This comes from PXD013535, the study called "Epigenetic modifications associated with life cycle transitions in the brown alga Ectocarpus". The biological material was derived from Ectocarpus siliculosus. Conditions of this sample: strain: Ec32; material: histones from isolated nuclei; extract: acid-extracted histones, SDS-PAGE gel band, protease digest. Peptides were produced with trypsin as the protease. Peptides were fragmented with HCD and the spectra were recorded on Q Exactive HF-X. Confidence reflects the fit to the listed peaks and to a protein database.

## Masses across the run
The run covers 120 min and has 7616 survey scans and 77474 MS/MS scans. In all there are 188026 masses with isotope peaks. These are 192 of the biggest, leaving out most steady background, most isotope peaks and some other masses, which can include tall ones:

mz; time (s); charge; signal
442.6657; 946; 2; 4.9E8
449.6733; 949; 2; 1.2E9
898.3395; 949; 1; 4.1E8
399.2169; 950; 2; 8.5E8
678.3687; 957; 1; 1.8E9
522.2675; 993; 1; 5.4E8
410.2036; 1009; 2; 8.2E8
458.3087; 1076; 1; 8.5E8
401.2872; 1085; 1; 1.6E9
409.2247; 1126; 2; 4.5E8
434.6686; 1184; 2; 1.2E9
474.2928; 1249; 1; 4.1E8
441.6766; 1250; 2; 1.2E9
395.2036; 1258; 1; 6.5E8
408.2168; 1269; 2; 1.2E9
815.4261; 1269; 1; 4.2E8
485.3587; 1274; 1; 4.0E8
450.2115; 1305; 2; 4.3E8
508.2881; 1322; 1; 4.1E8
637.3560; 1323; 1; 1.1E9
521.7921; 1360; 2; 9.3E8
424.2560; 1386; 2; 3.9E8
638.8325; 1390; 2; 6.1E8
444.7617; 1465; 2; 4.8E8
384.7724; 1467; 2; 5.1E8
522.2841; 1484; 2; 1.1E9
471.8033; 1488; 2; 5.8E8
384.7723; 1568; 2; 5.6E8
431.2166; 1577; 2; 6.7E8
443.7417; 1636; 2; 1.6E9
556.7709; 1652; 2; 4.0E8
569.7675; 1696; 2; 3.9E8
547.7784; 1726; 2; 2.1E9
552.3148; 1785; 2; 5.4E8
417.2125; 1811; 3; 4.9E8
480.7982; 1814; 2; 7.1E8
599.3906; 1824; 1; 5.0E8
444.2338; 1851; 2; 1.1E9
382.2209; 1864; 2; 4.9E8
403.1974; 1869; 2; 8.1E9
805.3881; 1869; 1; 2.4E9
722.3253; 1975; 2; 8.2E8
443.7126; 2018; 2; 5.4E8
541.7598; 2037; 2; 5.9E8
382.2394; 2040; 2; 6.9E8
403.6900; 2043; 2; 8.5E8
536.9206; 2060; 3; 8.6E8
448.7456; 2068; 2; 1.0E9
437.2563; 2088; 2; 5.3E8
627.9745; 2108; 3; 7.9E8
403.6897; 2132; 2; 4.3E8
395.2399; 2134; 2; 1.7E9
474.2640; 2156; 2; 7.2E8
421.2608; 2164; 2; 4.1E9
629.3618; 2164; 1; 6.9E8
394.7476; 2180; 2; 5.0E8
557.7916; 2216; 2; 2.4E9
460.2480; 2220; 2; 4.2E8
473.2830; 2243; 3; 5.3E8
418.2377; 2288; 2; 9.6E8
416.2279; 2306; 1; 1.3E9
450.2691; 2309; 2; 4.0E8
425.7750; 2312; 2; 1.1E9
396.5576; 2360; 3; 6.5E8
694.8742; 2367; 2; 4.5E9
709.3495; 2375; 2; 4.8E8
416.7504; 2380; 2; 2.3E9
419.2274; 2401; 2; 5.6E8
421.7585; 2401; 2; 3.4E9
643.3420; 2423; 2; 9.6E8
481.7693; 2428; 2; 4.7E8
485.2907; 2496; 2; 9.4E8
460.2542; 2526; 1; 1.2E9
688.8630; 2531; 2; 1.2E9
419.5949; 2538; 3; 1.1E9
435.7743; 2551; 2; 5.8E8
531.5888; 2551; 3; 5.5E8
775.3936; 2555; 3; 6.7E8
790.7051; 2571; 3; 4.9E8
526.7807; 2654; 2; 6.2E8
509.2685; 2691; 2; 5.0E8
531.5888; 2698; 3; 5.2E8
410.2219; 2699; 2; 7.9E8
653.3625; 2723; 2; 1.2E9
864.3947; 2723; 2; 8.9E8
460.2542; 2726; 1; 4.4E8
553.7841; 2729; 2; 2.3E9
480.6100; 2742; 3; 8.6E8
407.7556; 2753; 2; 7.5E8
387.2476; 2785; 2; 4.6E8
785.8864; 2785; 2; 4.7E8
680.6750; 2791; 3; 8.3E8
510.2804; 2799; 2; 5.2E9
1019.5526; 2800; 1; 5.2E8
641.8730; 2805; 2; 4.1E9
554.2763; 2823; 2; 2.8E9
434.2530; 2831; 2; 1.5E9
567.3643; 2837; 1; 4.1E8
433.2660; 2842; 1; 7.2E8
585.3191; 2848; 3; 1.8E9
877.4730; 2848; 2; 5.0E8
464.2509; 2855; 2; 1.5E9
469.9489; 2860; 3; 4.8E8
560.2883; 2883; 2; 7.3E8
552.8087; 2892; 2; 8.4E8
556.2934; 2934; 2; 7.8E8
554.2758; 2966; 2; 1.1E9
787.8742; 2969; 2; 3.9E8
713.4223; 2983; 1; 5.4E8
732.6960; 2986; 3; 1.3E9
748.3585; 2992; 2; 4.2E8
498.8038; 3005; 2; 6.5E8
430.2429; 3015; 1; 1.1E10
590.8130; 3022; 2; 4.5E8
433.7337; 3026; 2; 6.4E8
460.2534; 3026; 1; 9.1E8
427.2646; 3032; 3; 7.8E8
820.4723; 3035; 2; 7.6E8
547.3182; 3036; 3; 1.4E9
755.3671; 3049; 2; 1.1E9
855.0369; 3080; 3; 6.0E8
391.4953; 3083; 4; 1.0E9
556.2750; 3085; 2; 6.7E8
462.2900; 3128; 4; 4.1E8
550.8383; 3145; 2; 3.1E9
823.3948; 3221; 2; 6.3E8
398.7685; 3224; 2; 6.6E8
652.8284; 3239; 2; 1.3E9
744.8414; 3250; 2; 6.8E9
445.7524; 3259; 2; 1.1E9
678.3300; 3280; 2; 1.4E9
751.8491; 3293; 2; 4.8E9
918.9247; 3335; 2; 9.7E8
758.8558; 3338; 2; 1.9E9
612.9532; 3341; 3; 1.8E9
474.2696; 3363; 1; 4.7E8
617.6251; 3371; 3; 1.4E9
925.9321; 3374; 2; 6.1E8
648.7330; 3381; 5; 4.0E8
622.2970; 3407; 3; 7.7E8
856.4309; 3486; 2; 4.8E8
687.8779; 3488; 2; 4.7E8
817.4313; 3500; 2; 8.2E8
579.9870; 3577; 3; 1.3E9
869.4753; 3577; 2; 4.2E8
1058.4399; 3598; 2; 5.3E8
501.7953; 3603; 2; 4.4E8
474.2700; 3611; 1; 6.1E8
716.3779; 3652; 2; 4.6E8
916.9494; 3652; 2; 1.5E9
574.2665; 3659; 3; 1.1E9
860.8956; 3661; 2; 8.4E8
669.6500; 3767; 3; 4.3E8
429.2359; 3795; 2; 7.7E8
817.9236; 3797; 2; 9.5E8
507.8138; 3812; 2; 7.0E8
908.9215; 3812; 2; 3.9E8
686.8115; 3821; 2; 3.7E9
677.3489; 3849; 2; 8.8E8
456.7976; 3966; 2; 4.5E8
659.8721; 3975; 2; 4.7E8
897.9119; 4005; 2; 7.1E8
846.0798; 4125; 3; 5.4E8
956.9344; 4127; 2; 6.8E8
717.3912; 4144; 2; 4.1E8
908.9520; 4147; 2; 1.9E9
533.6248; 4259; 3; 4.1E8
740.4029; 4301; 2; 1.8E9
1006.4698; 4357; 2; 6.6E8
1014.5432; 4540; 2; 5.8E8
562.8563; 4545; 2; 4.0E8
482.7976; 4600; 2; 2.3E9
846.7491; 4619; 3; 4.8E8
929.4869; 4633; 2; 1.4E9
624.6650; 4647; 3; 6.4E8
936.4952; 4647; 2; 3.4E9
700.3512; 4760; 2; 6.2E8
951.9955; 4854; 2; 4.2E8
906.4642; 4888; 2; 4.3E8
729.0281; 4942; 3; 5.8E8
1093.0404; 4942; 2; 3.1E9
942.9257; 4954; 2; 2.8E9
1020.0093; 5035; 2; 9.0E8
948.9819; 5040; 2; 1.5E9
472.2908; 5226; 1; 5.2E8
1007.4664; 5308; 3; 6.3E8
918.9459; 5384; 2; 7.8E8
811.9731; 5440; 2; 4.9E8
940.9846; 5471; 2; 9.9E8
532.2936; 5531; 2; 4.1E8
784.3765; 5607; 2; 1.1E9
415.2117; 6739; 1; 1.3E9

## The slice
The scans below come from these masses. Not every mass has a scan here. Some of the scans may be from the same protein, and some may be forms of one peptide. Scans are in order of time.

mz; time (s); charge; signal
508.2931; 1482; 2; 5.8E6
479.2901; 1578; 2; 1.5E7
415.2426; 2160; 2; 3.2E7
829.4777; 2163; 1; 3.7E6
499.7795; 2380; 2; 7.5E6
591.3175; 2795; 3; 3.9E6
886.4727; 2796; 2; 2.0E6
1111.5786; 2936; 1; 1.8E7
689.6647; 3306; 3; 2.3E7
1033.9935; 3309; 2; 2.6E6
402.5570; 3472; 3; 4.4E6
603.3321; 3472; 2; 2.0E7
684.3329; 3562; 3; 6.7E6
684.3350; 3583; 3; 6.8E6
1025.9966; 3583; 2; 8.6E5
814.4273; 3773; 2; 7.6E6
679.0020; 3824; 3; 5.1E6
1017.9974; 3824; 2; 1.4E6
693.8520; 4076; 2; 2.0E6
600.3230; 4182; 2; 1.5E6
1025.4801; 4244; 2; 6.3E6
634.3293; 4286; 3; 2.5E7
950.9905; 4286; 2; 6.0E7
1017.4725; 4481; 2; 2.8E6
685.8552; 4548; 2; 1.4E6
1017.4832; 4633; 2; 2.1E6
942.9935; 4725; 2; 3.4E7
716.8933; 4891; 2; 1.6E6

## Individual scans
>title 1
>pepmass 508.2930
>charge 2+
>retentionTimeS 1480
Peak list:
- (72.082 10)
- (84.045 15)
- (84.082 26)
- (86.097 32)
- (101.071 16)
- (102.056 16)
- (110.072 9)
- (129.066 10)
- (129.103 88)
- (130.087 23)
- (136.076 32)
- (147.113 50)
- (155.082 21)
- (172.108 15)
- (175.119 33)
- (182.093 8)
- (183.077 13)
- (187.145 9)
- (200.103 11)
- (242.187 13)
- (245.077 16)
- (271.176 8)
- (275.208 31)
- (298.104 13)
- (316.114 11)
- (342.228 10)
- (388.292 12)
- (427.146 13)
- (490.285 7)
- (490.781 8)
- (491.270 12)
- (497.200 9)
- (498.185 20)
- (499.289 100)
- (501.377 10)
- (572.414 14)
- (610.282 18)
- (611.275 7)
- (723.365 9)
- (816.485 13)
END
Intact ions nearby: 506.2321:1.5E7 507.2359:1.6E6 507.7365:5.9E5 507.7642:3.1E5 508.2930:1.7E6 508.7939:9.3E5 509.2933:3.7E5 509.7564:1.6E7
Top hit: QADEALLKK
Conf.: confident, 99%
Lower-ranked matches: -
From: Nucleoside diphosphate kinase (NDK, D8LIL8)
Peak labels: 147.113 (y1) | 275.208 (y2) | 388.292 (y3) | 501.377 (y4) | 572.414 (y5) | 816.485 (y7) | 200.103 (b2) | 129.103 (y1-H2O) | 130.087 (y1-NH3) | 342.228 (y6-H2O 2+) | 182.093 (b2-H2O) | 183.077 (b2-NH3) | 298.104 (b3-NH3) | 427.146 (b4-NH3) | 497.200 (b5-H2O) | 498.185 (b5-NH3) | 610.282 (b6-H2O) | 723.365 (b7-H2O) | 101.071 (a1) | 172.108 (a2) | 499.289 (precursor-H2O 2+) | 242.187 (internal LK) | 245.077 (internal DE) | 316.114 (internal ADE) | 84.045 (immonium E-H2O) | 84.082 (immonium K-NH3) | 86.097 (immonium L/I) | 102.056 (immonium E)

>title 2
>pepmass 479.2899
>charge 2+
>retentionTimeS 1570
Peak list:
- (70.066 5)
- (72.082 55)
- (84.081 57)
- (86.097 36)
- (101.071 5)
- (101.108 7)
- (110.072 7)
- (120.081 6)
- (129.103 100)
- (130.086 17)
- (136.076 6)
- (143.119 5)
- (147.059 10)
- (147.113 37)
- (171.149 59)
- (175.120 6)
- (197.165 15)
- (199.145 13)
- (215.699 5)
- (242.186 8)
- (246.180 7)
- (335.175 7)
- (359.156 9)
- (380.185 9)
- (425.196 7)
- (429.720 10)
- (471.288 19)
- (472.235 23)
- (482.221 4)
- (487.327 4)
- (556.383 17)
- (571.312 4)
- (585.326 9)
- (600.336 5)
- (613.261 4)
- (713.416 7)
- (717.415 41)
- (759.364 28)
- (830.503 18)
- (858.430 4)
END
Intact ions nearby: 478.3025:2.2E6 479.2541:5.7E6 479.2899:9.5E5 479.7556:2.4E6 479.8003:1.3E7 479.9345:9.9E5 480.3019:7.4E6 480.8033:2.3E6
Top hit: GGSSLPALKK
Conf.: possible, 60%
Lower-ranked matches: -
From: H15 domain-containing protein (Esi_0057_0056, D7G4I5), if the peptide is right
Peak labels: 147.113 (y1) | 556.383 (y5) | 129.103 (y1-H2O) | 130.086 (y1-NH3) | 70.066 (immonium P) | 84.081 (immonium K-NH3) | 86.097 (immonium L/I) | 101.108 (immonium K)
Probable second peptide in the scan: KITEQLVK (2+, m/z 479.80): 242.186 (b2) | 246.180 (y2) | 487.327 (y4) | 600.336 (b5) | 713.416 (b6) | 717.415 (y6) | 830.503 (y7)

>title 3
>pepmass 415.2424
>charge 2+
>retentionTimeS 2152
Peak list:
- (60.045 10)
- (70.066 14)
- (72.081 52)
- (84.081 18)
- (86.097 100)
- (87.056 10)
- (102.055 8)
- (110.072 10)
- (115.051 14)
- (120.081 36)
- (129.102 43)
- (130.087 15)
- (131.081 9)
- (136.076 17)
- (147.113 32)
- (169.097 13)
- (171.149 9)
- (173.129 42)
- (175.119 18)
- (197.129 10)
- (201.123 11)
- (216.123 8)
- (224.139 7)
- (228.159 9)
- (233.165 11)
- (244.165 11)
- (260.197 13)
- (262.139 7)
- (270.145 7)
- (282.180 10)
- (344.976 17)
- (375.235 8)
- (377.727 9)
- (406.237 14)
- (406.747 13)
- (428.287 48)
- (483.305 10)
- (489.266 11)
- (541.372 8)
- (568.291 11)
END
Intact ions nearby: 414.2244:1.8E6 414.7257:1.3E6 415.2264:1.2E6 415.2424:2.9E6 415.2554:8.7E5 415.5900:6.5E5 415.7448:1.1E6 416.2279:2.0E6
Top hit: GGSSLPALK
Conf.: confident, 99%
Lower-ranked matches: -
From: H15 domain-containing protein (Esi_0057_0056, D7G4I5)
Peak labels: 147.113 (y1) | 260.197 (y2) | 428.287 (y4) | 541.372 (y5) | 115.051 (b2) | 129.102 (y1-H2O) | 130.087 (y1-NH3) | 377.727 (y8-H2O 2+) | 87.056 (a2) | 406.237 (precursor-H2O 2+) | 282.180 (internal LPA) | 60.045 (immonium S) | 70.066 (immonium P) | 84.081 (immonium K-NH3) | 86.097 (immonium L/I)

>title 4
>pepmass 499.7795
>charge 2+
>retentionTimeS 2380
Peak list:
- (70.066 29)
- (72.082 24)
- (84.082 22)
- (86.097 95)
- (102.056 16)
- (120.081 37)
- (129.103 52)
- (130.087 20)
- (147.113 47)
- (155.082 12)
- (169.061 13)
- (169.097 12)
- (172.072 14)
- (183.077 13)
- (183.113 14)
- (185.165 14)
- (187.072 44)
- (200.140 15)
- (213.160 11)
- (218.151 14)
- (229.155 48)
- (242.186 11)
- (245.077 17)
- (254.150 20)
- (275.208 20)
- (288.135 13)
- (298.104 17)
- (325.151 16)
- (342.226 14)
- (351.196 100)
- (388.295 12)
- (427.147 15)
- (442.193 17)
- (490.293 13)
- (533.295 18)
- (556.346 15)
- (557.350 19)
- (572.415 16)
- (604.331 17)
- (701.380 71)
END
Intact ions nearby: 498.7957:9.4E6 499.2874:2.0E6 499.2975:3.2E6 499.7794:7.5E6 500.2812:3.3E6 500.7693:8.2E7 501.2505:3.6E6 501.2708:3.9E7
Compared with scan 1, the neutral mass is about 17.03 Da lighter. Recurring here: scan 1's y1, y2, y3 and y5. Moved by the same mass: that scan's b2 to 183.077.
Top hit: (pyro)-QADEALLKK
Conf.: confident, 99%
Lower-ranked matches: -
From: Nucleoside diphosphate kinase (NDK, D8LIL8)
Peak labels: 147.113 (y1) | 275.208 (y2) | 388.295 (y3) | 572.415 (y5) | 183.077 (b2) | 298.104 (b3) | 427.147 (b4) | 129.103 (y1-H2O) | 130.087 (y1-NH3) | 342.226 (y6-H2O 2+) | 155.082 (a2) | 84.082 (immonium K-NH3) | 86.097 (immonium L/I) | 102.056 (immonium E)

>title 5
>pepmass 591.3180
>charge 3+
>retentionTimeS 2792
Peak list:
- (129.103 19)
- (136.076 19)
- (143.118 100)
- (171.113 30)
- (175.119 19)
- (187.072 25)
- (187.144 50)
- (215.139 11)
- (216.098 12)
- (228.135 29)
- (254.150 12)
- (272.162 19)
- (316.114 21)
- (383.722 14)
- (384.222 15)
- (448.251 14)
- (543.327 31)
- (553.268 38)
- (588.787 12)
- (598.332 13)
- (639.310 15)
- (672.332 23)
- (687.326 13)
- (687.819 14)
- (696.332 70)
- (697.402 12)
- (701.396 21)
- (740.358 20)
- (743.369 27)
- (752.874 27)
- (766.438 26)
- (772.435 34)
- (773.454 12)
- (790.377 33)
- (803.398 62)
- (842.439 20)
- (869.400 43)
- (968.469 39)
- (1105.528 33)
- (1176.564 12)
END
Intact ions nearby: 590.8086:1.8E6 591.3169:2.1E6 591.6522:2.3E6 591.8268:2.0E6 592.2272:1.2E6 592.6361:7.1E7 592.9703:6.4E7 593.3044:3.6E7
Top hit: KM(ox)LGETNPLASAPGTIR
Conf.: probable, 90%
Lower-ranked matches: -
From: Nucleoside diphosphate kinase (NDK, D8LIL8)
Peak labels: 175.119 (y1) | 543.327 (y5) | 701.396 (y7) | 772.435 (y8) | 790.377 (b7)
Probable second peptide in the scan: GVALVAPDTSPR (2+, m/z 591.83): 228.135 (b3) | 672.332 (y6) | 743.369 (y7) | 842.439 (y8)

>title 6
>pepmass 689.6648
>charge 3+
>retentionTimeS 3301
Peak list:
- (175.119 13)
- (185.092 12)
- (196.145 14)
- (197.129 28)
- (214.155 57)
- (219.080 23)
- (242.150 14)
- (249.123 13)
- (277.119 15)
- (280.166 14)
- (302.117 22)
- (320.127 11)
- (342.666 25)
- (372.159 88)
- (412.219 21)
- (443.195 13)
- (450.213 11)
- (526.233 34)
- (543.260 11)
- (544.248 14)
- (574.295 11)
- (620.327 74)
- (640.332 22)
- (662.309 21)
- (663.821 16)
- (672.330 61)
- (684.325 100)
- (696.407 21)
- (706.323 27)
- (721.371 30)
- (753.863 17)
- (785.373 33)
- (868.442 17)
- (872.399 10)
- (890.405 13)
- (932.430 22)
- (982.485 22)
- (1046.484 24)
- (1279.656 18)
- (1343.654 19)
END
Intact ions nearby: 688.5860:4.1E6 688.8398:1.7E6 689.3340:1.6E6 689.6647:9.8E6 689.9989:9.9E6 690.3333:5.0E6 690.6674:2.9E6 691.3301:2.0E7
Top hit: QIM(ox)ATYPSLNFTPHQM(ox)R
Conf.: confident, 99%
Lower-ranked matches: -
From: H15 domain-containing protein (Esi_0057_0056, D7G4I5)
Peak labels: 175.119 (y1) | 450.213 (y3) | 684.325 (y5) | 342.666 (y5 2+) | 785.373 (y6) | 1046.484 (y8) | 1343.654 (y11) | 672.330 (y11 2+) | 753.863 (y12 2+) | 242.150 (b2) | 620.327 (y5-CH4SO) | 721.371 (y6-CH4SO) | 868.442 (y7-CH4SO) | 982.485 (y8-CH4SO) | 1279.656 (y11-CH4SO) | 640.332 (y11-CH4SO 2+) | 663.821 (y11-NH3 2+) | 372.159 (b3-NH3) | 443.195 (b4-NH3) | 543.260 (b5-H2O) | 544.248 (b5-NH3) | 706.323 (b6-H2O) | 890.405 (b8-H2O) | 214.155 (a2) | 185.092 (internal PS) | 219.080 (internal M(ox)A) | 249.123 (internal FT) | 302.117 (internal M(ox)AT-H2O) | 320.127 (internal M(ox)AT) | 412.219 (internal PSLN)

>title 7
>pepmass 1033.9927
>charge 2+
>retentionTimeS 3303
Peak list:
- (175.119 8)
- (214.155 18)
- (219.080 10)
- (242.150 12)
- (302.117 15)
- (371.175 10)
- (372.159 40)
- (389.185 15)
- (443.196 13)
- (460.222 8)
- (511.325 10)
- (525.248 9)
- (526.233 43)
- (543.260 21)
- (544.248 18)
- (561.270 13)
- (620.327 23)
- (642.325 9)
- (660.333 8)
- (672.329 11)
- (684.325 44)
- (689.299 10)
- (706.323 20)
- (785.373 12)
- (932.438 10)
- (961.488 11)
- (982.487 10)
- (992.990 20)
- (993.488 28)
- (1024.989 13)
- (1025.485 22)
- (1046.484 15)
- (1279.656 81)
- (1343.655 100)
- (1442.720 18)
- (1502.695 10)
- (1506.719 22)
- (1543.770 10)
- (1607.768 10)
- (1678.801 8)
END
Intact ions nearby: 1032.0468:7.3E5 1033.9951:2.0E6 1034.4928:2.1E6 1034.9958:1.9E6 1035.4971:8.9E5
Same neutral mass as scan 6, at another charge and at about the same time. Recurring here: that scan's b2, y1, y5, y6, y8, y11 and y11 2+.
Top hit: QIM(ox)ATYPSLNFTPHQM(ox)R
Conf.: confident, 99%
Lower-ranked matches: -
From: H15 domain-containing protein (Esi_0057_0056, D7G4I5)
Peak labels: 175.119 (y1) | 684.325 (y5) | 785.373 (y6) | 932.438 (y7) | 1046.484 (y8) | 1343.655 (y11) | 672.329 (y11 2+) | 1506.719 (y12) | 1607.768 (y13) | 1678.801 (y14) | 242.150 (b2) | 389.185 (b3) | 460.222 (b4) | 561.270 (b5) | 620.327 (y5-CH4SO) | 982.487 (y8-CH4SO) | 1279.656 (y11-CH4SO) | 1442.720 (y12-CH4SO) | 1543.770 (y13-CH4SO) | 371.175 (b3-H2O) | 372.159 (b3-NH3) | 443.196 (b4-NH3) | 543.260 (b5-H2O) | 544.248 (b5-NH3) | 660.333 (b6-CH4SO) | 706.323 (b6-H2O) | 214.155 (a2) | 1024.989 (precursor-H2O 2+) | 1025.485 (precursor-NH3 2+) | 219.080 (internal M(ox)A)

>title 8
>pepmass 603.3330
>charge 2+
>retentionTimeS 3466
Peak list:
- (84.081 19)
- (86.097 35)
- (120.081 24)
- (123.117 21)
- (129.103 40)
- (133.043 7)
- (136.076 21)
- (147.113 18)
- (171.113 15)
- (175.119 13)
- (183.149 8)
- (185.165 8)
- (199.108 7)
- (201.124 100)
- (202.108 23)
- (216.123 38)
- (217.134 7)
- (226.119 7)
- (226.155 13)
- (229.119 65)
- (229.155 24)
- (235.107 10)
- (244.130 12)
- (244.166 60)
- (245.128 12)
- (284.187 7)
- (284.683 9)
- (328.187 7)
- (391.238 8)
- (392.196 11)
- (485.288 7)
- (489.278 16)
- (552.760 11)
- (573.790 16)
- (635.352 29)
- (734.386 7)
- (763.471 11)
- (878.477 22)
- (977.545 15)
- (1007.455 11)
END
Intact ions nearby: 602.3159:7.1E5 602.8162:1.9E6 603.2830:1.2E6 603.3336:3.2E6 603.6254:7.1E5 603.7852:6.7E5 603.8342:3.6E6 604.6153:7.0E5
Top hit: DLVDKPFFPK
Conf.: confident, 99%
Lower-ranked matches: -
From: Nucleoside diphosphate kinase (NDK, D8LIL8)
Peak labels: 147.113 (y1) | 244.166 (y2) | 391.238 (y3) | 635.352 (y5) | 878.477 (y7) | 977.545 (y8) | 489.278 (y8 2+) | 229.119 (b2) | 328.187 (b3) | 129.103 (y1-H2O) | 226.155 (y2-H2O) | 201.124 (a2) | 217.134 (internal PF-CO) | 244.130 (internal DK) | 245.128 (internal PF) | 392.196 (internal PFF) | 84.081 (immonium K-NH3) | 86.097 (immonium L/I) | 120.081 (immonium F)

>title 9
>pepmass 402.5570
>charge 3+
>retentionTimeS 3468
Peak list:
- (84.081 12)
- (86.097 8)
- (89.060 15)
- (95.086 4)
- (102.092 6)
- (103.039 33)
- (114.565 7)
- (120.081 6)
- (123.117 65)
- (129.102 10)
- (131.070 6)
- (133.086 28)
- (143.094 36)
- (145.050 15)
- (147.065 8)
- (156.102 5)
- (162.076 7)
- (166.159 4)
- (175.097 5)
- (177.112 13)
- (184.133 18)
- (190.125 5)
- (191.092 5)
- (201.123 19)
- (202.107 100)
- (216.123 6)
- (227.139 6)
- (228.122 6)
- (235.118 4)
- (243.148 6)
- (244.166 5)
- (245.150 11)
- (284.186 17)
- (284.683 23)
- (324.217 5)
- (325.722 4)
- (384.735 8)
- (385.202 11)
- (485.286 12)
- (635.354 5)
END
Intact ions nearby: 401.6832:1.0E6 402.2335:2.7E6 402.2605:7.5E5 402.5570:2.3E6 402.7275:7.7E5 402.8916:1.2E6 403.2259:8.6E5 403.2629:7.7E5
Top hit: DLVDKPFFPK
Conf.: possible, 60%
Lower-ranked matches: -
From: Nucleoside diphosphate kinase (NDK, D8LIL8), if the peptide is right
Peak labels: 244.166 (y2) | 635.354 (y5) | 129.102 (y1-H2O) | 227.139 (y2-NH3) | 201.123 (a2) | 84.081 (immonium K-NH3) | 86.097 (immonium L/I) | 120.081 (immonium F)

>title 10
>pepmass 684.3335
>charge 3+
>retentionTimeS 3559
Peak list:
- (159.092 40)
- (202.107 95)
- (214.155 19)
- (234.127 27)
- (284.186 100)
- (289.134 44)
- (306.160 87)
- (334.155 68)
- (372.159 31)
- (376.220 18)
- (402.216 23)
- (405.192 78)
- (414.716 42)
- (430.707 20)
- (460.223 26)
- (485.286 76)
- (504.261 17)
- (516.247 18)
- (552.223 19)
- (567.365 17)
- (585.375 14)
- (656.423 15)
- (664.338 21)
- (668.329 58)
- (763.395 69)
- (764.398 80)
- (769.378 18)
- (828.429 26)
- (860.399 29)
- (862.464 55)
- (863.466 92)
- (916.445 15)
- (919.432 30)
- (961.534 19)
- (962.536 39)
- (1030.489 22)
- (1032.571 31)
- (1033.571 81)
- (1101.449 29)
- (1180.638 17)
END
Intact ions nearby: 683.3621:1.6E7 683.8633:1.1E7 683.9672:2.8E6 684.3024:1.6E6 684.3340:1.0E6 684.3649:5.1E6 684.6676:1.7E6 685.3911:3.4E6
Compared with scan 7, the neutral mass is about 15.99 Da lighter. The peaks in common include scan 7's b4. Shifted by that mass, divided by the ion's charge: that scan's y5 to 668.329, y6 to 769.378, y7 to 916.445, y8 to 1030.489, y11 2+ to 664.338.
Top hit: QIM(ox)ATYPSLNFTPHQMR
Conf.: probable, 90%
Lower-ranked matches: -
From: H15 domain-containing protein (Esi_0057_0056, D7G4I5)
Peak labels: 306.160 (y2) | 668.329 (y5) | 769.378 (y6) | 916.445 (y7) | 1030.489 (y8) | 664.338 (y11 2+) | 460.223 (b4) | 289.134 (y2-NH3) | 372.159 (b3-NH3) | 214.155 (a2)

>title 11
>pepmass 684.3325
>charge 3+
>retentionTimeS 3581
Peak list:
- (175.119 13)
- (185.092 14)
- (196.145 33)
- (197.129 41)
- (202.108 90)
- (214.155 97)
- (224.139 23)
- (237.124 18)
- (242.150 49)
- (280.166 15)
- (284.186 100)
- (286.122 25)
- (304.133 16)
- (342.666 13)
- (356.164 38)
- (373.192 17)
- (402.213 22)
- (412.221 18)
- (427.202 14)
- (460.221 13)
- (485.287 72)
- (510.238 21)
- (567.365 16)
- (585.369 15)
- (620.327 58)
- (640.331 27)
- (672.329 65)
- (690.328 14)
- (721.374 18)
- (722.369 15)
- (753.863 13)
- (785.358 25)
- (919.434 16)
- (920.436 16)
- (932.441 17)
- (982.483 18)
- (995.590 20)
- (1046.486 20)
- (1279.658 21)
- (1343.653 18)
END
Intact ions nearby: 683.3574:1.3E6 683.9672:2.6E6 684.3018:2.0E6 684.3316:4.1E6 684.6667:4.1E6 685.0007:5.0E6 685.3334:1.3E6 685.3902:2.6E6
Relative to scan 7, the neutral mass is about 16.00 Da lighter. Shared peaks include scan 7's b2, y1, y7, y8, y11 and y11 2+. Shifted by that mass: that scan's b3 to 373.192.
Top hit: QIMATYPSLNFTPHQM(ox)R
Conf.: confident, 99%
Lower-ranked matches: -
From: H15 domain-containing protein (Esi_0057_0056, D7G4I5)
Peak labels: 175.119 (y1) | 342.666 (y5 2+) | 932.441 (y7) | 1046.486 (y8) | 1343.653 (y11) | 672.329 (y11 2+) | 753.863 (y12 2+) | 242.150 (b2) | 373.192 (b3) | 620.327 (y5-CH4SO) | 721.374 (y6-CH4SO) | 982.483 (y8-CH4SO) | 1279.658 (y11-CH4SO) | 640.331 (y11-CH4SO 2+) | 224.139 (b2-H2O) | 356.164 (b3-NH3) | 427.202 (b4-NH3) | 690.328 (b6-H2O) | 214.155 (a2) | 286.122 (internal MAT-H2O) | 304.133 (internal MAT) | 412.221 (internal PSLN) | 460.221 (internal NFTP)

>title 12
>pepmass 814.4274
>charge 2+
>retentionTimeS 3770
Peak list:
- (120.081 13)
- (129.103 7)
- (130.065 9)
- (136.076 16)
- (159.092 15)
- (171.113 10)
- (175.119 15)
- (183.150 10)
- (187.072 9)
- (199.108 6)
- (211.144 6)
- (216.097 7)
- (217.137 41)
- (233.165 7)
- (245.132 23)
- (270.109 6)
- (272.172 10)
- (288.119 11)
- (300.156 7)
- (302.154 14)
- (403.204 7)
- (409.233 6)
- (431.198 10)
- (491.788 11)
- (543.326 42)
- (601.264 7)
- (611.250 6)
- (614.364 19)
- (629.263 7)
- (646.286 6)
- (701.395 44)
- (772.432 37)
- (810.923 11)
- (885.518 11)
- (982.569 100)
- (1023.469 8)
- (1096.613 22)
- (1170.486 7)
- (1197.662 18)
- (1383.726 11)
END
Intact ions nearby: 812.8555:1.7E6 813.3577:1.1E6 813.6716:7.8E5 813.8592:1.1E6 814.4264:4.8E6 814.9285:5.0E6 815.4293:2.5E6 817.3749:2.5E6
Compared with scan 5, this peptide measures about 144.09 Da lighter. Recurring here: that scan's y1, y5, y7 and y8. Shifted by that mass: that scan's b7 to 646.286 (b6 here).
Top hit: MLGETNPLASAPGTIR
Conf.: confident, 99%
Lower-ranked matches: -
From: Nucleoside diphosphate kinase (NDK, D8LIL8)
Peak labels: 175.119 (y1) | 543.326 (y5) | 614.364 (y6) | 701.395 (y7) | 772.432 (y8) | 885.518 (y9) | 982.569 (y10) | 491.788 (y10 2+) | 1096.613 (y11) | 1197.662 (y12) | 1383.726 (y14) | 245.132 (b2) | 302.154 (b3) | 431.198 (b4) | 646.286 (b6) | 629.263 (b6-NH3) | 217.137 (a2) | 403.204 (a4) | 171.113 (internal LG) | 183.150 (internal PL-CO) | 187.072 (internal GE) | 211.144 (internal PL) | 216.097 (internal TN) | 270.109 (internal GET-H2O) | 288.119 (internal GET) | 300.156 (internal LGE)

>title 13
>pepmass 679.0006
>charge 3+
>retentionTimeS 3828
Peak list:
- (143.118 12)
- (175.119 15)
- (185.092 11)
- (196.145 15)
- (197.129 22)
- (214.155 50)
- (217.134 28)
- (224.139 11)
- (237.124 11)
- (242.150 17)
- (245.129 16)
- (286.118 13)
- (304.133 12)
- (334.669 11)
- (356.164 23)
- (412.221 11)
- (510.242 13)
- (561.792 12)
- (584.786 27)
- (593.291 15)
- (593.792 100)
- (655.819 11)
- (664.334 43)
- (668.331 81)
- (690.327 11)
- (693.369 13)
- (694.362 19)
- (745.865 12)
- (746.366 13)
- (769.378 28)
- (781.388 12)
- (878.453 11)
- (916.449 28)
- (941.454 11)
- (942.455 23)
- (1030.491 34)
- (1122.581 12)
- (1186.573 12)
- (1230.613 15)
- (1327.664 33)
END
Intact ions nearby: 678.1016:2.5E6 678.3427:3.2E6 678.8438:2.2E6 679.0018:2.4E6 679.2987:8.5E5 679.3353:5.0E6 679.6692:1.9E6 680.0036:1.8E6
Against scan 11, this peptide measures about 16.00 Da lighter. The peaks in common include scan 11's b2 and y1. Moved by the same mass, divided by the ion's charge: that scan's y5 2+ to 334.669, y7 to 916.449, y8 to 1030.491, y11 to 1327.664, y11 2+ to 664.334.
Top hit: QIMATYPSLNFTPHQMR
Conf.: confident, 99%
Lower-ranked matches: -
From: H15 domain-containing protein (Esi_0057_0056, D7G4I5)
Peak labels: 175.119 (y1) | 668.331 (y5) | 334.669 (y5 2+) | 769.378 (y6) | 916.449 (y7) | 1030.491 (y8) | 1230.613 (y10) | 1327.664 (y11) | 664.334 (y11 2+) | 745.865 (y12 2+) | 242.150 (b2) | 655.819 (y11-NH3 2+) | 224.139 (b2-H2O) | 356.164 (b3-NH3) | 690.327 (b6-H2O) | 214.155 (a2) | 185.092 (internal PS) | 304.133 (internal MAT) | 412.221 (internal PSLN) | 746.366 (y12 2+ iso1)

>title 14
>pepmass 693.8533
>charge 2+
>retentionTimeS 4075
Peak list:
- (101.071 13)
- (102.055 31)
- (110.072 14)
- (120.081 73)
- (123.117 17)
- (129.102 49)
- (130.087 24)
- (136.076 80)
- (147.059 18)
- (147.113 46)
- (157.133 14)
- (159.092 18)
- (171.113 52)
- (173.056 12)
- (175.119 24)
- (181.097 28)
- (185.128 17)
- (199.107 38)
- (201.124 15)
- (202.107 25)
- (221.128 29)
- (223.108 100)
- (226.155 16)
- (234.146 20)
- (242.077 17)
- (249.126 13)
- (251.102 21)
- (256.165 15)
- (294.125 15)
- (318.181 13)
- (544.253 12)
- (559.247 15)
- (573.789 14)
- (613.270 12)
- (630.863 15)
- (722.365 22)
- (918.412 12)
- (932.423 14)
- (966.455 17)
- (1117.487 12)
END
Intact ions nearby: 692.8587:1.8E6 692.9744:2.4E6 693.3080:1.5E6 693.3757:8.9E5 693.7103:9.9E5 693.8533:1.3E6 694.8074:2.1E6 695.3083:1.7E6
Top hit: PTYSVM(ox)VFDAIK
Conf.: unlikely, 30%
Lower-ranked matches: -
From: H15 domain-containing protein (Esi_0057_0056, D7G4I5), if the peptide is right
Peak labels: 147.113 (y1) | 199.107 (b2) | 129.102 (y1-H2O) | 130.087 (y1-NH3) | 181.097 (b2-H2O) | 171.113 (a2) | 120.081 (immonium F) | 136.076 (immonium Y)

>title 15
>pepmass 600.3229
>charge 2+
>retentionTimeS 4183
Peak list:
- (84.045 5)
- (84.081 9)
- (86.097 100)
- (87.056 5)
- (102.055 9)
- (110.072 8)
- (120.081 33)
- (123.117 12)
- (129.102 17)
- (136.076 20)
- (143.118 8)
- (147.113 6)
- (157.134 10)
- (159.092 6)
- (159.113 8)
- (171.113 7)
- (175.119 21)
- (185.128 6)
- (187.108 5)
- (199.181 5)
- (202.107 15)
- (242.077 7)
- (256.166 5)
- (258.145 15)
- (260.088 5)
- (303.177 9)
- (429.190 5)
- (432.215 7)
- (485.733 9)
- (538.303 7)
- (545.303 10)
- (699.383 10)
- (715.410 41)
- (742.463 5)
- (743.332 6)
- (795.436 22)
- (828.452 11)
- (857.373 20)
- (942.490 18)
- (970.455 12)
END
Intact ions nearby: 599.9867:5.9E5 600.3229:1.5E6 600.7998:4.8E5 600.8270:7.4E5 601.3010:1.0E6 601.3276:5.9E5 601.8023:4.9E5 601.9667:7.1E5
Top hit: SGLFGTVSLYR
Conf.: likely, 65%
Lower-ranked matches: -
From: COG2350: Uncharacterized protein conserved in bacteria (Esi_0412_0007, D8LMZ2), if the peptide is right
Peak labels: 175.119 (y1) | 538.303 (y4) | 795.436 (y7) | 258.145 (b3) | 143.118 (internal GL-CO) | 159.113 (internal VS-CO) | 171.113 (internal GL) | 187.108 (internal VS) | 86.097 (immonium L/I) | 120.081 (immonium F) | 136.076 (immonium Y)

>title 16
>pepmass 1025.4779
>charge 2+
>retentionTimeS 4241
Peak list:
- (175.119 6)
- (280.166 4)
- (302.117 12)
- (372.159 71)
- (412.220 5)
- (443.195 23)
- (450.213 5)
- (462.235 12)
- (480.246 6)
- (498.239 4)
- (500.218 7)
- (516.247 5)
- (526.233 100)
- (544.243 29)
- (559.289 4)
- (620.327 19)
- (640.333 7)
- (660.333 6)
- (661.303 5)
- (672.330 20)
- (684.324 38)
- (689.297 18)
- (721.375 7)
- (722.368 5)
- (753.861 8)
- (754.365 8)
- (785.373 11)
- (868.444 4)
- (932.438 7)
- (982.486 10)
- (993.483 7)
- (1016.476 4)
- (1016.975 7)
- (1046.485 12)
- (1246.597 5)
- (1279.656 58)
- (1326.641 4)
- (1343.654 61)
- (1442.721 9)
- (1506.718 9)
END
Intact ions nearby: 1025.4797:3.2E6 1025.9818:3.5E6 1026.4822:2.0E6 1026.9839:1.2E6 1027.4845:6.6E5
Against scan 11, this peptide measures about 1.03 Da lighter. Recurring here: scan 11's y1, y7, y8, y11, y11 2+ and y12 2+. Moved by the same mass: scan 11's b3 to 372.159.
Top hit: (pyro)-QIM(ox)ATYPSLNFTPHQM(ox)R
Conf.: confident, 99%
Lower-ranked matches: -
From: H15 domain-containing protein (Esi_0057_0056, D7G4I5)
Peak labels: 175.119 (y1) | 450.213 (y3) | 684.324 (y5) | 785.373 (y6) | 932.438 (y7) | 1046.485 (y8) | 1246.597 (y10) | 1343.654 (y11) | 672.330 (y11 2+) | 1506.718 (y12) | 753.861 (y12 2+) | 372.159 (b3) | 443.195 (b4) | 544.243 (b5) | 620.327 (y5-CH4SO) | 721.375 (y6-CH4SO) | 868.444 (y7-CH4SO) | 982.486 (y8-CH4SO) | 1279.656 (y11-CH4SO) | 640.333 (y11-CH4SO 2+) | 1442.721 (y12-CH4SO) | 480.246 (b5-CH4SO) | 526.233 (b5-H2O) | 689.297 (b6-H2O) | 516.247 (a5) | 993.483 (precursor-CH4SO 2+) | 1016.476 (precursor-H2O 2+) | 1016.975 (precursor-NH3 2+) | 412.220 (internal PSLN) | 462.235 (internal SLNF) | 559.289 (internal PSLNF) | 660.333 (internal PSLNFT) | 754.365 (y12 2+ iso1)

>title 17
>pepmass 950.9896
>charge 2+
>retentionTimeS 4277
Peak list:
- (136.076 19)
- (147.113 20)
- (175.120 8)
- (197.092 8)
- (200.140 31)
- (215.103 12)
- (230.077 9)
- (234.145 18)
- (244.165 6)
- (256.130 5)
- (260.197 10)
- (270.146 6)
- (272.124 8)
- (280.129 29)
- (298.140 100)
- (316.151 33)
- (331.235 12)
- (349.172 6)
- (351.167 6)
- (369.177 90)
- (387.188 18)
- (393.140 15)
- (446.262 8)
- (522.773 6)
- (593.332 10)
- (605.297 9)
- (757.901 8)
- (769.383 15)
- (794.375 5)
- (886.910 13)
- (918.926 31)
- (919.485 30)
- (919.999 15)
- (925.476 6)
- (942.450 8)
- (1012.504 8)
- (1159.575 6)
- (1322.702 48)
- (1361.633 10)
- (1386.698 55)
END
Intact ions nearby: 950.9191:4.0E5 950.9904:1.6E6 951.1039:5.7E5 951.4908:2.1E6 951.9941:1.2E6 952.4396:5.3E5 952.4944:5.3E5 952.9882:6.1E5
Top hit: (ac)-ATTAKPTYSVM(ox)VFDAIK
Conf.: confident, 99%
Lower-ranked matches: -
From: H15 domain-containing protein (Esi_0057_0056, D7G4I5)
Peak labels: 147.113 (y1) | 260.197 (y2) | 331.235 (y3) | 446.262 (y4) | 593.332 (y5) | 1386.698 (y12) | 757.901 (y13 2+) | 215.103 (b2) | 316.151 (b3) | 387.188 (b4) | 605.297 (b11 2+) | 1322.702 (y12-CH4SO) | 197.092 (b2-H2O) | 298.140 (b3-H2O) | 369.177 (b4-H2O) | 522.773 (b10-H2O 2+) | 200.140 (internal AK) | 136.076 (immonium Y)

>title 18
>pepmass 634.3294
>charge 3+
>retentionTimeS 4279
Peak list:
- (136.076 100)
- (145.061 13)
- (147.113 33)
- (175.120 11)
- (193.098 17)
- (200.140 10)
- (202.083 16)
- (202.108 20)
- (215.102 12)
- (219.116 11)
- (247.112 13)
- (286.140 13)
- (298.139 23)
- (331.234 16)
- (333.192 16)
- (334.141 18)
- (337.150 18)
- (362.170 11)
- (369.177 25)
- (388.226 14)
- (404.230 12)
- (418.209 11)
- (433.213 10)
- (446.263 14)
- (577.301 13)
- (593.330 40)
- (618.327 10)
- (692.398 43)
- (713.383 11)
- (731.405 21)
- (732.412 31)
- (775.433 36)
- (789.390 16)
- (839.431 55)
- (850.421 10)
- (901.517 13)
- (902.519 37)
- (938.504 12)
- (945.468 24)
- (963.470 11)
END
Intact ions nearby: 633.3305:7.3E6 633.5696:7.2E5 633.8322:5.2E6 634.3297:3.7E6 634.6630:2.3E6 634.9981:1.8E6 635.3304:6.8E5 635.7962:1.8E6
Same neutral mass as scan 17, in a different charge state and at about the same time. The peaks in common include that scan's b2, y1, y3, y4 and y5.
Top hit: (ac)-ATTAKPTYSVM(ox)VFDAIK
Conf.: confident, 99%
Lower-ranked matches: -
From: H15 domain-containing protein (Esi_0057_0056, D7G4I5)
Peak labels: 147.113 (y1) | 331.234 (y3) | 446.263 (y4) | 593.330 (y5) | 692.398 (y6) | 839.431 (y7) | 938.504 (y8) | 215.102 (b2) | 713.383 (b7) | 963.470 (b9) | 775.433 (y7-CH4SO) | 298.139 (b3-H2O) | 369.177 (b4-H2O) | 945.468 (b9-H2O) | 200.140 (internal AK) | 219.116 (internal VM(ox)-CO) | 247.112 (internal VM(ox)) | 334.141 (internal SVM(ox)) | 362.170 (internal PTY) | 433.213 (internal SVM(ox)V) | 136.076 (immonium Y)
Probable second peptide in the scan: SGGYGIIDVAWK (2+, m/z 633.33): 145.061 (b2) | 202.083 (b3) | 333.192 (y2) | 404.230 (y3) | 618.327 (y5) | 731.405 (y6) | 901.517 (y8)

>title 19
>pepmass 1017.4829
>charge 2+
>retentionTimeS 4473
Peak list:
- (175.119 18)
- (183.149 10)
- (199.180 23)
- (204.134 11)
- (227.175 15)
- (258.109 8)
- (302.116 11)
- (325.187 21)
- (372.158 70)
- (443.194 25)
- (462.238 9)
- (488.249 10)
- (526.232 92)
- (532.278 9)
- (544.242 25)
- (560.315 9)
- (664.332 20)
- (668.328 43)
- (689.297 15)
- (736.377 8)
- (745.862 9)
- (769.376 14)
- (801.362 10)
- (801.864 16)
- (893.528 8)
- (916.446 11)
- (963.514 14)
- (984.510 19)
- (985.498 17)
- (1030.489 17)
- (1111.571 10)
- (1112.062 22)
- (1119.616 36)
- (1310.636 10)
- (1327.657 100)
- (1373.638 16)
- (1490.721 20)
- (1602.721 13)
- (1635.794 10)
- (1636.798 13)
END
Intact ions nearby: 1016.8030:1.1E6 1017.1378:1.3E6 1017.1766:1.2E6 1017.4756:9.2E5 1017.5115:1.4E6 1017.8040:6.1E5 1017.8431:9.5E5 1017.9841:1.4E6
Against scan 16, this peptide measures about 15.99 Da lighter. The peaks in common include that scan's b3, b4, b5 and y1. Shifted by that mass: scan 16's y5 to 668.328, y6 to 769.376, y7 to 916.446, y8 to 1030.489, y11 to 1327.657.
Top hit: (pyro)-QIM(ox)ATYPSLNFTPHQMR
Conf.: confident, 99%
Lower-ranked matches: -
From: H15 domain-containing protein (Esi_0057_0056, D7G4I5)
Peak labels: 175.119 (y1) | 668.328 (y5) | 769.376 (y6) | 916.446 (y7) | 1030.489 (y8) | 1327.657 (y11) | 664.332 (y11 2+) | 1490.721 (y12) | 745.862 (y12 2+) | 372.158 (b3) | 443.194 (b4) | 544.242 (b5) | 1310.636 (y11-NH3) | 526.232 (b5-H2O) | 689.297 (b6-H2O)

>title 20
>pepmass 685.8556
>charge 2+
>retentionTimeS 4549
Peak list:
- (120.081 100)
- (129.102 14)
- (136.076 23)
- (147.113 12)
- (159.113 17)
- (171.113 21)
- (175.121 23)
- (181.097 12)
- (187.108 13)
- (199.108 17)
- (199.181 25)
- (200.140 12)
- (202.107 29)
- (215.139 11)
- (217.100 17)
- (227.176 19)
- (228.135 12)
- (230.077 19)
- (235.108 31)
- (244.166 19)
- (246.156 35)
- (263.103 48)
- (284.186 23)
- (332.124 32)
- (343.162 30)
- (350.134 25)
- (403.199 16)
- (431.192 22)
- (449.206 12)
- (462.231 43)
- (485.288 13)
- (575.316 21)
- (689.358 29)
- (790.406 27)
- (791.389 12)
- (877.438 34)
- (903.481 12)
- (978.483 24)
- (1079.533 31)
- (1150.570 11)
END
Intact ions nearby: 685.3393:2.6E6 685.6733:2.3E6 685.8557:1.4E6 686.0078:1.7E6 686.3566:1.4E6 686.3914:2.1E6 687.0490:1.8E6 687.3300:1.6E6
Top hit: PTYSVMVFDAIK
Conf.: likely, 65%
Lower-ranked matches: -
From: H15 domain-containing protein (Esi_0057_0056, D7G4I5), if the peptide is right
Peak labels: 147.113 (y1) | 199.108 (b2) | 449.206 (b4) | 129.102 (y1-H2O) | 575.316 (y5-H2O) | 181.097 (b2-H2O) | 431.192 (b4-H2O) | 171.113 (a2) | 120.081 (immonium F) | 136.076 (immonium Y)

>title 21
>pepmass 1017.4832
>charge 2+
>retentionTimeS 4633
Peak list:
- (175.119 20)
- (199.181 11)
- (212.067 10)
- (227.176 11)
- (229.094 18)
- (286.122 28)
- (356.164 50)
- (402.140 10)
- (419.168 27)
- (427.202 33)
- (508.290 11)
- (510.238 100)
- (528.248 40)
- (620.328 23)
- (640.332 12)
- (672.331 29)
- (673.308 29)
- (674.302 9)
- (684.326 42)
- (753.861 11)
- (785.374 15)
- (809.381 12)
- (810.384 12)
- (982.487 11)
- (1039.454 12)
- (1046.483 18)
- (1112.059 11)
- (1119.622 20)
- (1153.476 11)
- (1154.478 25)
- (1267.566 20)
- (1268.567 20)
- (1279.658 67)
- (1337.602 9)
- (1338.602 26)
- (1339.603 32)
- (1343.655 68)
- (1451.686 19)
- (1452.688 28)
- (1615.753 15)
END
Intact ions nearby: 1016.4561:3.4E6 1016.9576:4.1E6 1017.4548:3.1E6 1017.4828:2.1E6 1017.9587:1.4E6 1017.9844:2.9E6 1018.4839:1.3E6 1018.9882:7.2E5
Against scan 16, the neutral mass is about 15.99 Da lighter. Shared peaks include that scan's y1, y5, y6, y8, y11, y11 2+ and y12 2+. Moved by the same mass: that scan's b3 to 356.164, b4 to 427.202, b5 to 528.248.
Top hit: (pyro)-QIMATYPSLNFTPHQM(ox)R
Conf.: confident, 99%
Lower-ranked matches: -
From: H15 domain-containing protein (Esi_0057_0056, D7G4I5)
Peak labels: 175.119 (y1) | 684.326 (y5) | 785.374 (y6) | 1046.483 (y8) | 1343.655 (y11) | 672.331 (y11 2+) | 753.861 (y12 2+) | 356.164 (b3) | 427.202 (b4) | 528.248 (b5) | 620.328 (y5-CH4SO) | 982.487 (y8-CH4SO) | 1279.658 (y11-CH4SO) | 640.332 (y11-CH4SO 2+) | 510.238 (b5-H2O) | 673.308 (b6-H2O)

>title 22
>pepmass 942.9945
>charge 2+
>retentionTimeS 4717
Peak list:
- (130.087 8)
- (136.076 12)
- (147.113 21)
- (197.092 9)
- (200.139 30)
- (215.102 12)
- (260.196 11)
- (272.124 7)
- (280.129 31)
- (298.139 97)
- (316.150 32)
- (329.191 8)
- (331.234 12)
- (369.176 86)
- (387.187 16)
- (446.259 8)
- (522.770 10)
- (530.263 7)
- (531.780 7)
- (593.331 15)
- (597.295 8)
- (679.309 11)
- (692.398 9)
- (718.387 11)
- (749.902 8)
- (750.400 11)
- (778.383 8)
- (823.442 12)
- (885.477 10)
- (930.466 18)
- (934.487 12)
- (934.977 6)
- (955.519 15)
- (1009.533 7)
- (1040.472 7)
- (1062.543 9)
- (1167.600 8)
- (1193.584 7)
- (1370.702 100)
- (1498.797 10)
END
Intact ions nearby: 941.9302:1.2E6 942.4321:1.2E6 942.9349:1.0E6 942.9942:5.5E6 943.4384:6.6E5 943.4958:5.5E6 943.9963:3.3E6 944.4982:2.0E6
Against scan 17, the neutral mass is about 15.99 Da lighter. Shared peaks include scan 17's b2, b3, b4, y1, y2, y3, y4 and y5. Shifted by that mass, divided by the ion's charge: that scan's b11 2+ to 597.295, y12 to 1370.702, y13 2+ to 749.902.
Top hit: (ac)-ATTAKPTYSVMVFDAIK
Conf.: confident, 99%
Lower-ranked matches: -
From: H15 domain-containing protein (Esi_0057_0056, D7G4I5)
Peak labels: 147.113 (y1) | 260.196 (y2) | 331.234 (y3) | 446.259 (y4) | 593.331 (y5) | 692.398 (y6) | 823.442 (y7) | 1009.533 (y9) | 1370.702 (y12) | 1498.797 (y13) | 749.902 (y13 2+) | 215.102 (b2) | 316.150 (b3) | 387.187 (b4) | 1062.543 (b10) | 531.780 (b10 2+) | 1193.584 (b11) | 597.295 (b11 2+) | 130.087 (y1-NH3) | 197.092 (b2-H2O) | 298.139 (b3-H2O) | 369.176 (b4-H2O) | 522.770 (b10-H2O 2+) | 934.487 (precursor-NH3 2+) | 200.139 (internal AK) | 679.309 (internal PTYSVM) | 136.076 (immonium Y) | 750.400 (y13 2+ iso1)

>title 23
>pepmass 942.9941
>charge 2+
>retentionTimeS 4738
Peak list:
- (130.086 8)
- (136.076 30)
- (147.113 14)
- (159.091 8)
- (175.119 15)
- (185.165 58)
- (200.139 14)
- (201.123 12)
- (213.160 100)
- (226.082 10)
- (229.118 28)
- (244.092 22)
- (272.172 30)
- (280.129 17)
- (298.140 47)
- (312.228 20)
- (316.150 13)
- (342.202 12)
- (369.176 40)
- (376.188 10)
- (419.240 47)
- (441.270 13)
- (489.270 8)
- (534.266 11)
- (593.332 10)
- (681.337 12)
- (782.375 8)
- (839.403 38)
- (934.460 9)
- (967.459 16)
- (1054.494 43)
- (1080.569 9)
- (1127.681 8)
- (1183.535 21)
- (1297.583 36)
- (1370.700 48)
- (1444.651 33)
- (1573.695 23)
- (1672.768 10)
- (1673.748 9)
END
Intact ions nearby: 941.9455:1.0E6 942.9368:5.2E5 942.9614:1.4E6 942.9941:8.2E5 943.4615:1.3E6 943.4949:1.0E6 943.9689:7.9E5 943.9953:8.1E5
The same precursor as scan 22 and at about the same time. The peaks in common include scan 22's b3, y1, y5 and y12.
Top hit: (ac)-ATTAKPTYSVMVFDAIK
Conf.: probable, 90%
Lower-ranked matches: -
From: H15 domain-containing protein (Esi_0057_0056, D7G4I5)
Peak labels: 147.113 (y1) | 593.332 (y5) | 1370.700 (y12) | 316.150 (b3) | 130.086 (y1-NH3) | 298.140 (b3-H2O) | 369.176 (b4-H2O) | 136.076 (immonium Y)

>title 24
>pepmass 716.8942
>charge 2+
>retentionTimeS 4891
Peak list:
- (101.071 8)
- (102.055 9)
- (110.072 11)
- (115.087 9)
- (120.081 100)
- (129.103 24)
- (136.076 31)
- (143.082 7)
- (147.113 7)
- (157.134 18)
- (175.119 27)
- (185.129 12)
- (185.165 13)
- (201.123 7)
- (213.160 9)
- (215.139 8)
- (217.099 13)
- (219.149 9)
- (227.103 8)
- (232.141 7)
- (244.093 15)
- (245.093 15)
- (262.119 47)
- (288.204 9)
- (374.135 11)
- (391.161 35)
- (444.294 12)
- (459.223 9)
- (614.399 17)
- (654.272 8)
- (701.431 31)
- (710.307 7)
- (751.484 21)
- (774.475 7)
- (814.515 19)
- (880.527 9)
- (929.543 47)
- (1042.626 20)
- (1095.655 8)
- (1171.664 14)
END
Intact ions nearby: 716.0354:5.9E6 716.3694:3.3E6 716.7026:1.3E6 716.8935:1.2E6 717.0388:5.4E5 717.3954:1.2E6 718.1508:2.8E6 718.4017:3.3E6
Top hit: FNEIDLSGIGLVR
Conf.: confident, 99%
Lower-ranked matches: -
From: COG2350: Uncharacterized protein conserved in bacteria (Esi_0412_0007, D8LMZ2)
Peak labels: 175.119 (y1) | 444.294 (y4) | 614.399 (y6) | 701.431 (y7) | 814.515 (y8) | 929.543 (y9) | 1042.626 (y10) | 1171.664 (y11) | 262.119 (b2) | 391.161 (b3) | 245.093 (b2-NH3) | 374.135 (b3-NH3) | 185.165 (internal LV-CO) | 201.123 (internal LS) | 213.160 (internal LV) | 244.093 (internal NE) | 102.055 (immonium E) | 120.081 (immonium F)

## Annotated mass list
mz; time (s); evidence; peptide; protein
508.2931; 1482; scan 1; QADEALLKK; NDK
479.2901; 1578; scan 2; GGSSLPALKK (uncertain); H15 domain-containing protein (D7G4I5), if the peptide is right
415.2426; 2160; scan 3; GGSSLPALK; H15 domain-containing protein (D7G4I5)
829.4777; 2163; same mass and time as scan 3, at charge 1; GGSSLPALK; H15 domain-containing protein (D7G4I5)
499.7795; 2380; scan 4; (pyro)-QADEALLKK; NDK
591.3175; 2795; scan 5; KM(ox)LGETNPLASAPGTIR; NDK
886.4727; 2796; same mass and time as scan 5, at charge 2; KM(ox)LGETNPLASAPGTIR; NDK
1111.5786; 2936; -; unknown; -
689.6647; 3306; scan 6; QIM(ox)ATYPSLNFTPHQM(ox)R; H15 domain-containing protein (D7G4I5)
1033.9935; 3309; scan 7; QIM(ox)ATYPSLNFTPHQM(ox)R; H15 domain-containing protein (D7G4I5)
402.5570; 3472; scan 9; DLVDKPFFPK (uncertain); NDK, if the peptide is right
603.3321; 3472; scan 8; DLVDKPFFPK; NDK
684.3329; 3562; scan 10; QIM(ox)ATYPSLNFTPHQMR; H15 domain-containing protein (D7G4I5)
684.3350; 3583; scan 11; QIMATYPSLNFTPHQM(ox)R; H15 domain-containing protein (D7G4I5)
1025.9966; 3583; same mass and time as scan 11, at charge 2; QIMATYPSLNFTPHQM(ox)R; H15 domain-containing protein (D7G4I5)
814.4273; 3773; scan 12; MLGETNPLASAPGTIR; NDK
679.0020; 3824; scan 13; QIMATYPSLNFTPHQMR; H15 domain-containing protein (D7G4I5)
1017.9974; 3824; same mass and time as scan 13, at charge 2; QIMATYPSLNFTPHQMR; H15 domain-containing protein (D7G4I5)
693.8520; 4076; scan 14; PTYSVM(ox)VFDAIK (only a guess); H15 domain-containing protein (D7G4I5), if the peptide is right
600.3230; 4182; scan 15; SGLFGTVSLYR (uncertain); COG2350: Uncharacterized protein conserved in bacteria (D8LMZ2), if the peptide is right
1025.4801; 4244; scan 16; (pyro)-QIM(ox)ATYPSLNFTPHQM(ox)R; H15 domain-containing protein (D7G4I5)
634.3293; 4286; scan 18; (ac)-ATTAKPTYSVM(ox)VFDAIK; H15 domain-containing protein (D7G4I5)
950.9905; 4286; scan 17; (ac)-ATTAKPTYSVM(ox)VFDAIK; H15 domain-containing protein (D7G4I5)
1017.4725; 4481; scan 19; (pyro)-QIM(ox)ATYPSLNFTPHQMR; H15 domain-containing protein (D7G4I5)
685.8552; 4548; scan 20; PTYSVMVFDAIK (uncertain); H15 domain-containing protein (D7G4I5), if the peptide is right
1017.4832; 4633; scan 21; (pyro)-QIMATYPSLNFTPHQM(ox)R; H15 domain-containing protein (D7G4I5)
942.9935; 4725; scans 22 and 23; (ac)-ATTAKPTYSVMVFDAIK; H15 domain-containing protein (D7G4I5)
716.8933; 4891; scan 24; FNEIDLSGIGLVR; COG2350: Uncharacterized protein conserved in bacteria (D8LMZ2)

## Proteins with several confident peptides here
- Scans 1, 4, 5, 8 and 12: 4 peptides of Nucleoside diphosphate kinase (NDK, D8LIL8). These scans cover residues 93-101, 105-114 and 140-156 of its 203 residues. Scan 9 may belong here too.
- Scans 3, 6, 7, 10, 11, 13, 16, 17, 18, 19, 21, 22 and 23: 3 peptides of H15 domain-containing protein (Esi_0057_0056, D7G4I5). These scans cover residues 2-18, 24-32 and 34-50 of its 155 residues. Scans 2, 14 and 20 may belong here too.